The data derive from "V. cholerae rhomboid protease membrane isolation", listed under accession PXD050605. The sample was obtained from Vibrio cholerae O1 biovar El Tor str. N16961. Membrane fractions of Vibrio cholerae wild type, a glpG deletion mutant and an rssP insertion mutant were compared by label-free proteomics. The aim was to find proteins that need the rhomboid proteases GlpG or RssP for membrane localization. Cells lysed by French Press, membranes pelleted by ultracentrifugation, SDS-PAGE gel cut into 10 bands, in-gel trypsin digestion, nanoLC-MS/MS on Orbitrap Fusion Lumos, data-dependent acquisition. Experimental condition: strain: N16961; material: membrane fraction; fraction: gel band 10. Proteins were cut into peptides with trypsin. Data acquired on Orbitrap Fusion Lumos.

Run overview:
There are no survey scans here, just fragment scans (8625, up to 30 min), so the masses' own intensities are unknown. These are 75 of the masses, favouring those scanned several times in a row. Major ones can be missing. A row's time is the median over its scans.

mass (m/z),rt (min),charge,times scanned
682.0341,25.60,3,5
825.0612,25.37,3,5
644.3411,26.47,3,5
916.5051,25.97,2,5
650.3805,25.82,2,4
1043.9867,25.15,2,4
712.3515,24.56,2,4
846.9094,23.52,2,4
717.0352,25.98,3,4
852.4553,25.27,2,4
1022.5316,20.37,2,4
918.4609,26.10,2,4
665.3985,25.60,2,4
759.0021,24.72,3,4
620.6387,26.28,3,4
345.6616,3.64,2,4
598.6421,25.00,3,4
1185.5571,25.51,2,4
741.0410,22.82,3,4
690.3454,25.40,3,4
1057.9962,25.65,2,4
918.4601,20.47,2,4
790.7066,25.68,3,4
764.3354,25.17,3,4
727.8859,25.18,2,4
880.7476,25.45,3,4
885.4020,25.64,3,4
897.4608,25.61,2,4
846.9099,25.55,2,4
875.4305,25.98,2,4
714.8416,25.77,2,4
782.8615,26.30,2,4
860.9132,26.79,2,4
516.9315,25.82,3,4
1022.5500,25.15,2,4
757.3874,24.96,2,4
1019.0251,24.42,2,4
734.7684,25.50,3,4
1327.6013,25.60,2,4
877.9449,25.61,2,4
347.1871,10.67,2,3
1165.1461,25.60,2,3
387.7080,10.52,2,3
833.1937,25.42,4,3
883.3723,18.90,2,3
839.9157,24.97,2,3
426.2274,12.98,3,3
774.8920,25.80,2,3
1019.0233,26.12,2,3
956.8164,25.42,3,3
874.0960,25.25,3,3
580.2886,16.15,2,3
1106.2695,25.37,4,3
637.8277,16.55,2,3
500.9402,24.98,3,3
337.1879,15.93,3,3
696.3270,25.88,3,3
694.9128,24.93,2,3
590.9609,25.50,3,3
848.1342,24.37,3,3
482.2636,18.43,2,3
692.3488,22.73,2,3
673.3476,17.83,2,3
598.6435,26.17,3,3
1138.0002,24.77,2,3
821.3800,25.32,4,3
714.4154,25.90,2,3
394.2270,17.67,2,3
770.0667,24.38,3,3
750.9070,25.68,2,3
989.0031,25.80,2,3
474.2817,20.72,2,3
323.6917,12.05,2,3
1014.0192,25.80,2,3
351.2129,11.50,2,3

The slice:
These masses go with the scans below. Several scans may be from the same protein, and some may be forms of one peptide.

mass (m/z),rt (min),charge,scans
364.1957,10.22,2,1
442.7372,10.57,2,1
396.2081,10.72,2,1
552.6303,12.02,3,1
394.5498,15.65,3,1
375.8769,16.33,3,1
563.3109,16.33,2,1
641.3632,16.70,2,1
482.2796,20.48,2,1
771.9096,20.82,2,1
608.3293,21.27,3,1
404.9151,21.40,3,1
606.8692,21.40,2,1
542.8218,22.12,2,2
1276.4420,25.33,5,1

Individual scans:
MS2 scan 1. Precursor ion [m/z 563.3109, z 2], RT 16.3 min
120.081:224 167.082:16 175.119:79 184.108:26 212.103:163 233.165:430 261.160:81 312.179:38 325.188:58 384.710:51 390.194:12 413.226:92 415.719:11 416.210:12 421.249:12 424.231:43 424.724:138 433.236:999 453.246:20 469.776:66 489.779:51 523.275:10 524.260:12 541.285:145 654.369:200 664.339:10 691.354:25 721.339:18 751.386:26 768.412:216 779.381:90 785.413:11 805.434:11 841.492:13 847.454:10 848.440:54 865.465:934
Top candidate: FLPNLQTHR
Assignment confidence: 99%
Other possibilities: none close
From: Large ribosomal subunit protein bL28 (rpmB, Q9KVC8)
Annotated peaks:
120.081 224 F immonium
167.082 16 ?
175.119 79 y1
184.108 26 internal-PN-CO
212.103 163 internal-PN
233.165 430 a2
261.160 81 b2
312.179 38 y2
325.188 58 internal-LPN
384.710 51 y6++
390.194 12 ?
413.226 92 y3
415.719 11 ?
416.210 12 ?
421.249 12 ?
424.231 43 y7-H2O++
424.724 138 y7-NH3++
433.236 999 y7++
453.246 20 internal-PNLQ
469.776 66 ?
489.779 51 y8++
523.275 10 y4-H2O
524.260 12 y4-NH3
541.285 145 y4
654.369 200 y5
664.339 10 ?
691.354 25 internal-PNLQTH
721.339 18 ?
751.386 26 y6-NH3
768.412 216 y6
779.381 90 ?
785.413 11 ?
805.434 11 ?
841.492 13 ?
847.454 10 y7-H2O
848.440 54 y7-NH3
865.465 934 y7

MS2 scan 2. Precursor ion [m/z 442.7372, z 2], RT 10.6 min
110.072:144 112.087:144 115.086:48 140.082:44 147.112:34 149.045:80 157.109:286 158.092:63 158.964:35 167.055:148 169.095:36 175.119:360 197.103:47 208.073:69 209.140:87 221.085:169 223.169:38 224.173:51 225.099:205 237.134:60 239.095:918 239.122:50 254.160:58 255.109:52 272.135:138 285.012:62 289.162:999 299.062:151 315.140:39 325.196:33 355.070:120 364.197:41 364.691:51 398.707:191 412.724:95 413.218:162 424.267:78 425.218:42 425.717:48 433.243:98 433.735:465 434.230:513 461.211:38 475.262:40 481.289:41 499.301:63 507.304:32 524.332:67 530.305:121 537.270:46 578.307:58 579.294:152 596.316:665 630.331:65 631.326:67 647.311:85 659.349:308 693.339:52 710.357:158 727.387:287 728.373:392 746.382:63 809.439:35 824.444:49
Top candidate: RPAVGN[Deamidated]NR
Assignment confidence: 99%
Other possibilities: none close
From: Large ribosomal subunit protein bL28 (rpmB, Q9KVC8)
Annotated peaks:
110.072 144 ?
112.087 144 R-NH3 immonium
115.086 48 ?
140.082 44 ?
147.112 34 ?
149.045 80 ?
157.109 286 y1-H2O
158.092 63 y1-NH3
158.964 35 ?
167.055 148 ?
169.095 36 ?
175.119 360 y1
197.103 47 ?
208.073 69 ?
209.140 87 ?
221.085 169 ?
223.169 38 ?
224.173 51 ?
225.099 205 ?
237.134 60 b2-NH3
239.095 918 ?
239.122 50 ?
254.160 58 b2
255.109 52 ?
272.135 138 y2-NH3
285.012 62 ?
289.162 999 y2
299.062 151 ?
315.140 39 ?
325.196 33 b3
355.070 120 ?
364.197 41 ?
364.691 51 y7++
398.707 191 ?
412.724 95 ?
413.218 162 ?
424.267 78 b4
425.218 42 ?
425.717 48 ?
433.243 98 ?
433.735 465 p-H2O++
434.230 513 p-NH3++
461.211 38 y4
475.262 40 ?
481.289 41 b5
499.301 63 ?
507.304 32 ?
524.332 67 ?
530.305 121 ?
537.270 46 ?
578.307 58 b6-H2O
579.294 152 b6-NH3
596.316 665 b6
630.331 65 ?
631.326 67 ?
647.311 85 ?
659.349 308 ?
693.339 52 b7-NH3
710.357 158 b7
727.387 287 ?
728.373 392 y7
746.382 63 ?
809.439 35 ?
824.444 49 ?

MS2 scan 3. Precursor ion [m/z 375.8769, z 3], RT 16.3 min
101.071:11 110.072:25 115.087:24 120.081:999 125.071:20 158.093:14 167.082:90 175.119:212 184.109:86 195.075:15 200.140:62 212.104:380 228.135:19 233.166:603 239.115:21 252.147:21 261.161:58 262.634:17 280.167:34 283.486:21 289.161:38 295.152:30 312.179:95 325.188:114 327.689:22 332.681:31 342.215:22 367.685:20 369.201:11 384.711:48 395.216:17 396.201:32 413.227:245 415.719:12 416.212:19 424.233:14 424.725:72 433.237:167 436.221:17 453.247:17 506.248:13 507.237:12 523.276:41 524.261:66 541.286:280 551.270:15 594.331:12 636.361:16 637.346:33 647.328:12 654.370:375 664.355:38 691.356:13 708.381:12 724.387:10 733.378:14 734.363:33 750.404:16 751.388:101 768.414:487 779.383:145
Same neutral mass as scan 1, at another charge and at about the same time. Recurring here: scan 1's y1, y2, y3, y4, y5, y6, y6++ and y7++.
Top candidate: FLPNLQTHR
Assignment confidence: 99%
Other possibilities: none close
From: Large ribosomal subunit protein bL28 (rpmB, Q9KVC8)
Annotated peaks:
101.071 11 Q immonium
110.072 25 H immonium
115.087 24 ?
120.081 999 F immonium
125.071 20 ?
158.093 14 y1-NH3
167.082 90 ?
175.119 212 y1
184.109 86 internal-PN-CO
195.075 15 ?
200.140 62 internal-NL-CO
212.104 380 internal-PN
228.135 19 internal-NL
233.166 603 a2
239.115 21 internal-TH
252.147 21 ?
261.161 58 b2
262.634 17 y4-NH3++
280.167 34 ?
283.486 21 ?
289.161 38 y7+++
295.152 30 y2-NH3
312.179 95 y2
325.188 114 internal-LPN
327.689 22 y5++
332.681 31 ?
342.215 22 ?
367.685 20 ?
369.201 11 ?
384.711 48 y6++
395.216 17 y3-H2O
396.201 32 y3-NH3
413.227 245 y3
415.719 12 ?
416.212 19 ?
424.233 14 y7-H2O++
424.725 72 y7-NH3++
433.237 167 y7++
436.221 17 ?
453.247 17 internal-PNLQ
506.248 13 ?
507.237 12 ?
523.276 41 y4-H2O
524.261 66 y4-NH3
541.286 280 y4
551.270 15 ?
594.331 12 ?
636.361 16 y5-H2O
637.346 33 y5-NH3
647.328 12 ?
654.370 375 y5
664.355 38 ?
691.356 13 internal-PNLQTH
708.381 12 ?
724.387 10 ?
733.378 14 ?
734.363 33 ?
750.404 16 y6-H2O
751.388 101 y6-NH3
768.414 487 y6
779.383 145 ?

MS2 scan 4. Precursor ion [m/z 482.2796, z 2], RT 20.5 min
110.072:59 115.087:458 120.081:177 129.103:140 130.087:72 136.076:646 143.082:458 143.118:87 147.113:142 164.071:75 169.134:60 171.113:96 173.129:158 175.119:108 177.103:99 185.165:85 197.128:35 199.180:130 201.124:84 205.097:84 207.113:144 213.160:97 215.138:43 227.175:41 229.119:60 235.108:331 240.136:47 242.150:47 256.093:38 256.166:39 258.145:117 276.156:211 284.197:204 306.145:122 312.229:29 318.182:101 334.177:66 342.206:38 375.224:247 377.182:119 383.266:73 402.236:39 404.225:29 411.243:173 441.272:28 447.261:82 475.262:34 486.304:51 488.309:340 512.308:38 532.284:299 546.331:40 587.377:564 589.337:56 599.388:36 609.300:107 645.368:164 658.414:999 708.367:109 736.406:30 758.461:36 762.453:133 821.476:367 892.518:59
Top candidate: AASFVEVLK
Assignment confidence: 70%
Other possibilities: none close
Annotated peaks:
110.072 59 ?
115.087 458 a2
120.081 177 F immonium
129.103 140 y1-H2O
130.087 72 y1-NH3
136.076 646 ?
143.082 458 b2
143.118 87 ?
147.113 142 y1
164.071 75 ?
169.134 60 ?
171.113 96 ?
173.129 158 ?
175.119 108 ?
177.103 99 ?
185.165 85 ?
197.128 35 ?
199.180 130 ?
201.124 84 ?
205.097 84 ?
207.113 144 ?
213.160 97 ?
215.138 43 ?
227.175 41 ?
229.119 60 ?
235.108 331 ?
240.136 47 ?
242.150 47 ?
256.093 38 ?
256.166 39 ?
258.145 117 ?
276.156 211 ?
284.197 204 ?
306.145 122 internal-ASF
312.229 29 ?
318.182 101 ?
334.177 66 internal-SFV
342.206 38 internal-EVL
375.224 247 ?
377.182 119 b4
383.266 73 ?
402.236 39 y7-H2O++
404.225 29 ?
411.243 173 y7++
441.272 28 internal-VEVL
447.261 82 ?
475.262 34 ?
486.304 51 ?
488.309 340 y4
512.308 38 ?
532.284 299 ?
546.331 40 ?
587.377 564 y5
589.337 56 ?
599.388 36 ?
609.300 107 ?
645.368 164 ?
658.414 999 ?
708.367 109 ?
736.406 30 ?
758.461 36 ?
762.453 133 ?
821.476 367 y7
892.518 59 y8
Likely interfering peptide: GFLLGATAGR/2 at m/z 481.77, with y1 175.119; b2 205.097; b3 318.182; y4 404.225; y5 475.262; y6 532.284; y7 645.368

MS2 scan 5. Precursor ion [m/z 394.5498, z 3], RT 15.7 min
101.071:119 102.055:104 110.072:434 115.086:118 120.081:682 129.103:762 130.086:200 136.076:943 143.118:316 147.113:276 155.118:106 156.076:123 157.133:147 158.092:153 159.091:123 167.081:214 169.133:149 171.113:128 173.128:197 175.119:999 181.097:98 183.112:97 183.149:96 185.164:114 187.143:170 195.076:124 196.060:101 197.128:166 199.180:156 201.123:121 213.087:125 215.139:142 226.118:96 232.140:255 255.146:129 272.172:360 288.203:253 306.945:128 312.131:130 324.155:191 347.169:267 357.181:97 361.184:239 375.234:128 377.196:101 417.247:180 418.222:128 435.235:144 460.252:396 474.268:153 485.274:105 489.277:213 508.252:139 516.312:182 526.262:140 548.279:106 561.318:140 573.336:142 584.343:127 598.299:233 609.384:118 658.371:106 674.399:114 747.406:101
Top candidate: KIGGEVYYPR
Assignment confidence: 99%
Other possibilities: none close
From: tRNA N6-adenosine threonylcarbamoyltransferase (tsaD, A5F9E8)
Annotated peaks:
101.071 119 ?
102.055 104 E immonium
110.072 434 ?
115.086 118 ?
120.081 682 ?
129.103 762 ?
130.086 200 ?
136.076 943 Y immonium
143.118 316 ?
147.113 276 ?
155.118 106 ?
156.076 123 ?
157.133 147 ?
158.092 153 y1-NH3
159.091 123 ?
167.081 214 ?
169.133 149 ?
171.113 128 ?
173.128 197 ?
175.119 999 y1
181.097 98 ?
183.112 97 ?
183.149 96 ?
185.164 114 ?
187.143 170 ?
195.076 124 ?
196.060 101 ?
197.128 166 ?
199.180 156 ?
201.123 121 ?
213.087 125 ?
215.139 142 ?
226.118 96 ?
232.140 255 ?
255.146 129 y2-NH3
272.172 360 y2
288.203 253 ?
306.945 128 ?
312.131 130 ?
324.155 191 ?
347.169 267 ?
357.181 97 ?
361.184 239 ?
375.234 128 ?
377.196 101 ?
417.247 180 ?
418.222 128 ?
435.235 144 y3
460.252 396 ?
474.268 153 ?
485.274 105 b5
489.277 213 ?
508.252 139 ?
516.312 182 ?
526.262 140 ?
548.279 106 ?
561.318 140 ?
573.336 142 ?
584.343 127 b6
598.299 233 y4
609.384 118 ?
658.371 106 ?
674.399 114 ?
747.406 101 b7

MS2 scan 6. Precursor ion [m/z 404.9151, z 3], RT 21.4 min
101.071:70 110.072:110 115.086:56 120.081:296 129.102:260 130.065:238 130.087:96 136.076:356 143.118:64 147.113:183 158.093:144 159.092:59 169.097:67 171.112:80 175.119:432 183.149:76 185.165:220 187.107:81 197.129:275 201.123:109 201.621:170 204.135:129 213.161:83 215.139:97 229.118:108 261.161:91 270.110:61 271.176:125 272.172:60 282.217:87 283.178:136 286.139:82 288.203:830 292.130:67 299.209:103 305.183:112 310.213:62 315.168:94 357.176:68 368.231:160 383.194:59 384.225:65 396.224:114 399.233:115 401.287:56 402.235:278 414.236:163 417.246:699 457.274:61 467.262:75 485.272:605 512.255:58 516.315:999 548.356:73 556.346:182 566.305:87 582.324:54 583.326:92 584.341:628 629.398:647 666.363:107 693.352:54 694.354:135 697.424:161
Top candidate: KGIDAVLVEIR
Assignment confidence: 99%
Other possibilities: none close
From: Large ribosomal subunit protein bL28 (rpmB, Q9KVC8)
Annotated peaks:
101.071 70 ?
110.072 110 ?
115.086 56 ?
120.081 296 ?
129.102 260 ?
130.065 238 ?
130.087 96 ?
136.076 356 ?
143.118 64 internal-GI-CO
147.113 183 ?
158.093 144 y1-NH3
159.092 59 ?
169.097 67 b2-NH3
171.112 80 internal-GI
175.119 432 y1
183.149 76 ?
185.165 220 internal-VL-CO
187.107 81 ?
197.129 275 ?
201.123 109 internal-ID-CO
201.621 170 ?
204.135 129 ?
213.161 83 internal-VL
215.139 97 ?
229.118 108 internal-ID
261.161 91 ?
270.110 61 ?
271.176 125 y2-NH3
272.172 60 ?
282.217 87 ?
283.178 136 ?
286.139 82 internal-GID
288.203 830 y2
292.130 67 ?
299.209 103 b3
305.183 112 ?
310.213 62 ?
315.168 94 ?
357.176 68 internal-GIDA
368.231 160 ?
383.194 59 ?
384.225 65 ?
396.224 114 b4-H2O
399.233 115 y3-H2O
401.287 56 ?
402.235 278 ?
414.236 163 b4
417.246 699 y3
457.274 61 a5
467.262 75 b5-H2O
485.272 605 b5
512.255 58 ?
516.315 999 y4
548.356 73 ?
556.346 182 a6
566.305 87 ?
582.324 54 ?
583.326 92 ?
584.341 628 b6
629.398 647 y5
666.363 107 ?
693.352 54 ?
694.354 135 ?
697.424 161 b7

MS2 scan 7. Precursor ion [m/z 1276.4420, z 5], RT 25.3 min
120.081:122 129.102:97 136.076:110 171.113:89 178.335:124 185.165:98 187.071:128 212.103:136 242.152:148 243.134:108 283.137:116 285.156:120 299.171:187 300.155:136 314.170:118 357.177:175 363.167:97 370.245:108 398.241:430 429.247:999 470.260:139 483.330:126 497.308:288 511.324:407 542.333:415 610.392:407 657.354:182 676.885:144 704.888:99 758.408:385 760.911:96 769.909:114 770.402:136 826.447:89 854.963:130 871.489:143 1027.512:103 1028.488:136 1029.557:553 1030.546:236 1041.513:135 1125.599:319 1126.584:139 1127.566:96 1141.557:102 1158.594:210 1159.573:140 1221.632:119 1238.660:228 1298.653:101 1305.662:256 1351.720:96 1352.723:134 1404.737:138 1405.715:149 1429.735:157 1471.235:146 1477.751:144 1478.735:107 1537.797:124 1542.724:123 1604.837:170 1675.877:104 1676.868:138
Top candidate: unidentified

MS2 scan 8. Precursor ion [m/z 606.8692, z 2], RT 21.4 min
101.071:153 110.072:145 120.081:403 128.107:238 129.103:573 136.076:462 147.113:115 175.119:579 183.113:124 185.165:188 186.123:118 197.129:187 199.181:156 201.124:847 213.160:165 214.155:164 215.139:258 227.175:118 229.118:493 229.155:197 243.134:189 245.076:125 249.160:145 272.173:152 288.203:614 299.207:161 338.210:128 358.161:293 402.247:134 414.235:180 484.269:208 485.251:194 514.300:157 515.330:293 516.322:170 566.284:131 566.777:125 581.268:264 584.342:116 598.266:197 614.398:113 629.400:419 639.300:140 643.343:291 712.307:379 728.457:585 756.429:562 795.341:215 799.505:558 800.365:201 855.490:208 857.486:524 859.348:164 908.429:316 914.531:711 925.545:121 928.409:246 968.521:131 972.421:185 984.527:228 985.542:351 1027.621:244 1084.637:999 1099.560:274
The same neutral mass as scan 6, at another charge and at about the same time. Recurring here: scan 6's b3, b4, b6, y1, y2, y4 and y5.
Top candidate: KGIDAVLVEIR
Assignment confidence: 99%
Other possibilities: none close
From: Large ribosomal subunit protein bL28 (rpmB, Q9KVC8)
Annotated peaks:
101.071 153 ?
110.072 145 ?
120.081 403 ?
128.107 238 ?
129.103 573 ?
136.076 462 ?
147.113 115 ?
175.119 579 y1
183.113 124 ?
185.165 188 ?
186.123 118 b2
197.129 187 ?
199.181 156 ?
201.124 847 ?
213.160 165 ?
214.155 164 ?
215.139 258 ?
227.175 118 ?
229.118 493 ?
229.155 197 ?
243.134 189 ?
245.076 125 ?
249.160 145 ?
272.173 152 ?
288.203 614 y2
299.207 161 b3
338.210 128 ?
358.161 293 ?
402.247 134 ?
414.235 180 b4
484.269 208 ?
485.251 194 ?
514.300 157 ?
515.330 293 ?
516.322 170 y4
566.284 131 ?
566.777 125 ?
581.268 264 ?
584.342 116 b6
598.266 197 ?
614.398 113 ?
629.400 419 y5
639.300 140 ?
643.343 291 ?
712.307 379 ?
728.457 585 y6
756.429 562 ?
795.341 215 ?
799.505 558 y7
800.365 201 ?
855.490 208 ?
857.486 524 ?
859.348 164 ?
908.429 316 ?
914.531 711 y8
925.545 121 b9
928.409 246 ?
968.521 131 ?
972.421 185 ?
984.527 228 ?
985.542 351 ?
1027.621 244 y9
1084.637 999 y10
1099.560 274 ?

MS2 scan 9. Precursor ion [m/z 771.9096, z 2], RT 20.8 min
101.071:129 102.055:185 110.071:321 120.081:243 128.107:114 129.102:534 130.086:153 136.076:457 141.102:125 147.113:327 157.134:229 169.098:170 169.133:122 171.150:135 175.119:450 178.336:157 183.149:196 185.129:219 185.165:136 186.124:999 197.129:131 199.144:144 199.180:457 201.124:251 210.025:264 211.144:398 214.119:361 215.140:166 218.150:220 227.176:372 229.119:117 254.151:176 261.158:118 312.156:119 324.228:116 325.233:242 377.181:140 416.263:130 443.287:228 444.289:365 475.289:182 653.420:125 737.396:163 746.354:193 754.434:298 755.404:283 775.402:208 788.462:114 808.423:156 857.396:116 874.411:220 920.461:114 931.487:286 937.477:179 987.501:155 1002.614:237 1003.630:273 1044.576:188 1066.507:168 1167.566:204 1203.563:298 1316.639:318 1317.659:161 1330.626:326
Top candidate: LIIDTLQQQEADR
Assignment confidence: 99%
Other possibilities: none close
From: Chaperone SurA (surA, Q9KUS0)
Annotated peaks:
101.071 129 Q immonium
102.055 185 E immonium
110.071 321 ?
120.081 243 ?
128.107 114 ?
129.102 534 ?
130.086 153 ?
136.076 457 ?
141.102 125 ?
147.113 327 ?
157.134 229 ?
169.098 170 ?
169.133 122 ?
171.150 135 ?
175.119 450 y1
178.336 157 ?
183.149 196 ?
185.129 219 ?
185.165 136 ?
186.124 999 ?
197.129 131 ?
199.144 144 ?
199.180 457 a2
201.124 251 ?
210.025 264 ?
211.144 398 ?
214.119 361 ?
215.140 166 ?
218.150 220 ?
227.176 372 b2
229.119 117 ?
254.151 176 ?
261.158 118 ?
312.156 119 ?
324.228 116 ?
325.233 242 ?
377.181 140 ?
416.263 130 ?
443.287 228 ?
444.289 365 ?
475.289 182 ?
653.420 125 ?
737.396 163 ?
746.354 193 y6
754.434 298 ?
755.404 283 ?
775.402 208 ?
788.462 114 ?
808.423 156 ?
857.396 116 ?
874.411 220 y7
920.461 114 ?
931.487 286 ?
937.477 179 ?
987.501 155 y8
1002.614 237 ?
1003.630 273 ?
1044.576 188 ?
1066.507 168 ?
1167.566 204 ?
1203.563 298 y10
1316.639 318 y11
1317.659 161 ?
1330.626 326 ?

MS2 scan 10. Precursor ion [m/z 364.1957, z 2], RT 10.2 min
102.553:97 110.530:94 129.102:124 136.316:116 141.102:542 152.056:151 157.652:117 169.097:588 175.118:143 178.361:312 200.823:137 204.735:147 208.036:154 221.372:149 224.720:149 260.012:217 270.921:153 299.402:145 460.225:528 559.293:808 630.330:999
Top candidate: PAVGNNR
Assignment confidence: 98%
Other possibilities: none close
From: Large ribosomal subunit protein bL28 (rpmB, Q9KVC8)
Annotated peaks:
102.553 97 ?
110.530 94 ?
129.102 124 ?
136.316 116 ?
141.102 542 a2
152.056 151 ?
157.652 117 ?
169.097 588 b2
175.118 143 y1
178.361 312 ?
200.823 137 ?
204.735 147 ?
208.036 154 ?
221.372 149 ?
224.720 149 ?
260.012 217 ?
270.921 153 ?
299.402 145 ?
460.225 528 y4
559.293 808 y5
630.330 999 y6

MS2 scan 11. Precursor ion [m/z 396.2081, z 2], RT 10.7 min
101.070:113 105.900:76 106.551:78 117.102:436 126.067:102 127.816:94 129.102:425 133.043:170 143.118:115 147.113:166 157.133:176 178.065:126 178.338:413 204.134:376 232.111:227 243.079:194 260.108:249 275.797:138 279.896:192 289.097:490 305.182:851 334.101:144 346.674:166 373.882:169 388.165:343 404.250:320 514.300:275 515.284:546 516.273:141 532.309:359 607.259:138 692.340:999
Top candidate: VC[Carbamidomethyl]QVTGK
Assignment confidence: 99%
Other possibilities: none close
From: Large ribosomal subunit protein bL28 (rpmB, Q9KVC8)
Annotated peaks:
101.070 113 Q immonium
105.900 76 ?
106.551 78 ?
117.102 436 ?
126.067 102 ?
127.816 94 ?
129.102 425 y1-H2O
133.043 170 C(cam) immonium
143.118 115 ?
147.113 166 y1
157.133 176 ?
178.065 126 ?
178.338 413 ?
204.134 376 y2
232.111 227 a2
243.079 194 ?
260.108 249 b2
275.797 138 ?
279.896 192 ?
289.097 490 internal-C[Carbamidomethyl]Q
305.182 851 y3
334.101 144 ?
346.674 166 y6++
373.882 169 ?
388.165 343 b3
404.250 320 y4
514.300 275 y5-H2O
515.284 546 y5-NH3
516.273 141 ?
532.309 359 y5
607.259 138 ?
692.340 999 y6

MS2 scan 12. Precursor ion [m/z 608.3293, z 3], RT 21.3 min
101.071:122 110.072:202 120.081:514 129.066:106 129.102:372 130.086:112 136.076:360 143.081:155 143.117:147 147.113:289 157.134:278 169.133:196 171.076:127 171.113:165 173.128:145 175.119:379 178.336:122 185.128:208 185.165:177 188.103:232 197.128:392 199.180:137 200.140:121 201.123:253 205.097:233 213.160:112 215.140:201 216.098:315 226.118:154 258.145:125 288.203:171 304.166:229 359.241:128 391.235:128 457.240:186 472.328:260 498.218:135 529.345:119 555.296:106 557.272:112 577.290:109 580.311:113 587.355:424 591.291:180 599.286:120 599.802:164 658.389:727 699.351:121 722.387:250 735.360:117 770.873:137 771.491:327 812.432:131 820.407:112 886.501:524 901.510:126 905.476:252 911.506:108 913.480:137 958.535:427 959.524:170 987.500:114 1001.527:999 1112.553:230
Top candidate: HQIETLPVGQISEPFK
Assignment confidence: 40%
Other possibilities: none close
From: Chaperone SurA (surA, Q9KUS0), if the peptide is right
Annotated peaks:
101.071 122 Q immonium
110.072 202 H immonium
120.081 514 F immonium
129.066 106 ?
129.102 372 y1-H2O
130.086 112 y1-NH3
136.076 360 ?
143.081 155 ?
143.117 147 ?
147.113 289 y1
157.134 278 ?
169.133 196 ?
171.076 127 ?
171.113 165 ?
173.128 145 ?
175.119 379 ?
178.336 122 ?
185.128 208 ?
185.165 177 ?
188.103 232 ?
197.128 392 ?
199.180 137 ?
200.140 121 ?
201.123 253 ?
205.097 233 ?
213.160 112 ?
215.140 201 ?
216.098 315 ?
226.118 154 ?
258.145 125 ?
288.203 171 ?
304.166 229 ?
359.241 128 ?
391.235 128 y3
457.240 186 ?
472.328 260 ?
498.218 135 ?
529.345 119 ?
555.296 106 ?
557.272 112 ?
577.290 109 ?
580.311 113 ?
587.355 424 ?
591.291 180 b5-H2O
599.286 120 ?
599.802 164 ?
658.389 727 ?
699.351 121 ?
722.387 250 b6
735.360 117 ?
770.873 137 ?
771.491 327 ?
812.432 131 ?
820.407 112 ?
886.501 524 ?
901.510 126 ?
905.476 252 y8
911.506 108 ?
913.480 137 ?
958.535 427 ?
959.524 170 ?
987.500 114 y9-NH3
1001.527 999 ?
1112.553 230 ?

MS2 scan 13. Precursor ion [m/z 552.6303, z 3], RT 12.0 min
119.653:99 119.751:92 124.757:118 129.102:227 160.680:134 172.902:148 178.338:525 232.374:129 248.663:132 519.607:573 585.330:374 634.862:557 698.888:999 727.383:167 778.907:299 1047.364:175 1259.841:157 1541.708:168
Top candidate: VC[Carbamidomethyl]QVTGKRPAVGNNR
Assignment confidence: 90%
Other possibilities: none close
From: Large ribosomal subunit protein bL28 (rpmB, Q9KVC8)
Annotated peaks:
119.653 99 ?
119.751 92 ?
124.757 118 ?
129.102 227 ?
160.680 134 ?
172.902 148 ?
178.338 525 ?
232.374 129 ?
248.663 132 ?
519.607 573 y14+++
585.330 374 y11++
634.862 557 y12++
698.888 999 y13++
727.383 167 y7
778.907 299 y14++
1047.364 175 ?
1259.841 157 ?
1541.708 168 ?

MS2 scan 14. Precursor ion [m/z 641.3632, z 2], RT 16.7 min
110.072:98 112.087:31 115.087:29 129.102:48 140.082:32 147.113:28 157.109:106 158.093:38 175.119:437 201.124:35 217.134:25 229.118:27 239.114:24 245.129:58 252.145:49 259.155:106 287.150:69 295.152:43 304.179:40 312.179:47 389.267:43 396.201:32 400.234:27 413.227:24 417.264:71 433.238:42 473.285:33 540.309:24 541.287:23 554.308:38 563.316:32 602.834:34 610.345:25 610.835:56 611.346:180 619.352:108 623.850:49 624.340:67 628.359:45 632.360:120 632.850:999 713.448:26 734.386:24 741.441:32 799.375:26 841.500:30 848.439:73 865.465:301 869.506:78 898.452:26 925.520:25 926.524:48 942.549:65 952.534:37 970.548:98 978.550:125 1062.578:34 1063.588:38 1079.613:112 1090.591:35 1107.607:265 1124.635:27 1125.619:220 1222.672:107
Against scan 3, the neutral mass is about 156.10 Da heavier. The peaks in common include that scan's y1, y2, y3, y4 and y7++. Shifted by that mass: scan 3's b2 to 417.264 (b3 here).
Top candidate: RFLPNLQTHR
Assignment confidence: 99%
Other possibilities: none close
From: Large ribosomal subunit protein bL28 (rpmB, Q9KVC8)
Annotated peaks:
110.072 98 H immonium
112.087 31 R-NH3 immonium
115.087 29 ?
129.102 48 ?
140.082 32 ?
147.113 28 ?
157.109 106 y1-H2O
158.093 38 y1-NH3
175.119 437 y1
201.124 35 ?
217.134 25 ?
229.118 27 ?
239.114 24 internal-TH
245.129 58 ?
252.145 49 ?
259.155 106 ?
287.150 69 b2-NH3
295.152 43 y2-NH3
304.179 40 b2
312.179 47 y2
389.267 43 a3
396.201 32 y3-NH3
400.234 27 b3-NH3
413.227 24 y3
417.264 71 b3
433.238 42 y7++
473.285 33 ?
540.309 24 ?
541.287 23 y4
554.308 38 b9++
563.316 32 y9++
602.834 34 ?
610.345 25 b5-H2O
610.835 56 ?
611.346 180 ?
619.352 108 ?
623.850 49 ?
624.340 67 ?
628.359 45 b5
632.360 120 p-H2O++
632.850 999 p-NH3++
713.448 26 a6
734.386 24 ?
741.441 32 b6
799.375 26 ?
841.500 30 ?
848.439 73 y7-NH3
865.465 301 y7
869.506 78 b7
898.452 26 ?
925.520 25 ?
926.524 48 ?
942.549 65 a8
952.534 37 b8-H2O
970.548 98 b8
978.550 125 y8
1062.578 34 ?
1063.588 38 ?
1079.613 112 a9
1090.591 35 b9-NH3
1107.607 265 b9
1124.635 27 ?
1125.619 220 y9
1222.672 107 ?

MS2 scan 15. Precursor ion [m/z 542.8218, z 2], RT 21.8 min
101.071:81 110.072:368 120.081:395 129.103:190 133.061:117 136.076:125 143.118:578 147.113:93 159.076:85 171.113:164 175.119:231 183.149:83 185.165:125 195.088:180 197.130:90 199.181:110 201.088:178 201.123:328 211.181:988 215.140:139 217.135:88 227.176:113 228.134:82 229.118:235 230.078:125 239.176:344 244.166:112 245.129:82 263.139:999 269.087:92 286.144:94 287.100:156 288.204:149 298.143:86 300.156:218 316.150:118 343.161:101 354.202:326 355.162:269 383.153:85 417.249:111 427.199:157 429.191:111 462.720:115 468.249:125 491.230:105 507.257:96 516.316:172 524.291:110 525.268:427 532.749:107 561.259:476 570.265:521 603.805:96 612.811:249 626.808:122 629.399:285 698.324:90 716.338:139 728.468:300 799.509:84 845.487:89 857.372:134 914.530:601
Relative to scan 6, the neutral mass is about 128.09 Da lighter. Shared peaks include scan 6's y1, y2, y3, y4 and y5. Shifted by that mass: that scan's b3 to 171.113 (b2 here), b4 to 286.144 (b3 here).
Top candidate: GIDAVLVEIR
Assignment confidence: 99%
Other possibilities: none close
From: Large ribosomal subunit protein bL28 (rpmB, Q9KVC8)
Annotated peaks:
101.071 81 ?
110.072 368 ?
120.081 395 ?
129.103 190 ?
133.061 117 ?
136.076 125 ?
143.118 578 a2
147.113 93 ?
159.076 85 ?
171.113 164 b2
175.119 231 y1
183.149 83 ?
185.165 125 ?
195.088 180 ?
197.130 90 ?
199.181 110 ?
201.088 178 ?
201.123 328 ?
211.181 988 ?
215.140 139 ?
217.135 88 ?
227.176 113 ?
228.134 82 ?
229.118 235 ?
230.078 125 ?
239.176 344 ?
244.166 112 ?
245.129 82 ?
263.139 999 ?
269.087 92 ?
286.144 94 b3
287.100 156 ?
288.204 149 y2
298.143 86 ?
300.156 218 internal-IDA
316.150 118 ?
343.161 101 ?
354.202 326 ?
355.162 269 ?
383.153 85 ?
417.249 111 y3
427.199 157 ?
429.191 111 ?
462.720 115 ?
468.249 125 ?
491.230 105 ?
507.257 96 ?
516.316 172 y4
524.291 110 ?
525.268 427 ?
532.749 107 ?
561.259 476 ?
570.265 521 ?
603.805 96 ?
612.811 249 ?
626.808 122 ?
629.399 285 y5
698.324 90 ?
716.338 139 ?
728.468 300 y6
799.509 84 y7
845.487 89 ?
857.372 134 ?
914.530 601 y8

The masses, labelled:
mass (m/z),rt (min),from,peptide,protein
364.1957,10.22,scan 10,PAVGNNR,rpmB
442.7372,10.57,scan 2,RPAVGN[Deamidated]NR,rpmB
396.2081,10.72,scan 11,VC[Carbamidomethyl]QVTGK,rpmB
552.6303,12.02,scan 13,VC[Carbamidomethyl]QVTGKRPAVGNNR,rpmB
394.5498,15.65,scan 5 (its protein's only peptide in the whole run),KIGGEVYYPR,tsaD (rests on one peptide)
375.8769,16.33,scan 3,FLPNLQTHR,rpmB
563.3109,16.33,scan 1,FLPNLQTHR,rpmB
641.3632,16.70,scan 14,RFLPNLQTHR,rpmB
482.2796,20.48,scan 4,AASFVEVLK (uncertain),-
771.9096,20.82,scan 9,LIIDTLQQQEADR,surA
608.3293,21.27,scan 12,HQIETLPVGQISEPFK (only a guess),"surA, if the peptide is right"
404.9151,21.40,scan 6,KGIDAVLVEIR,rpmB
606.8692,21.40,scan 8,KGIDAVLVEIR,rpmB
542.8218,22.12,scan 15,GIDAVLVEIR,rpmB
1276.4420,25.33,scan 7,unassigned,-

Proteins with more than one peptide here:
- Scans 1, 2, 3, 6, 8, 10, 11, 13, 14 and 15: 8 peptides of Large ribosomal subunit protein bL28 (rpmB, Q9KVC8). These scans cover residues 4-18, 28-37 and 62-72 of its 78 residues.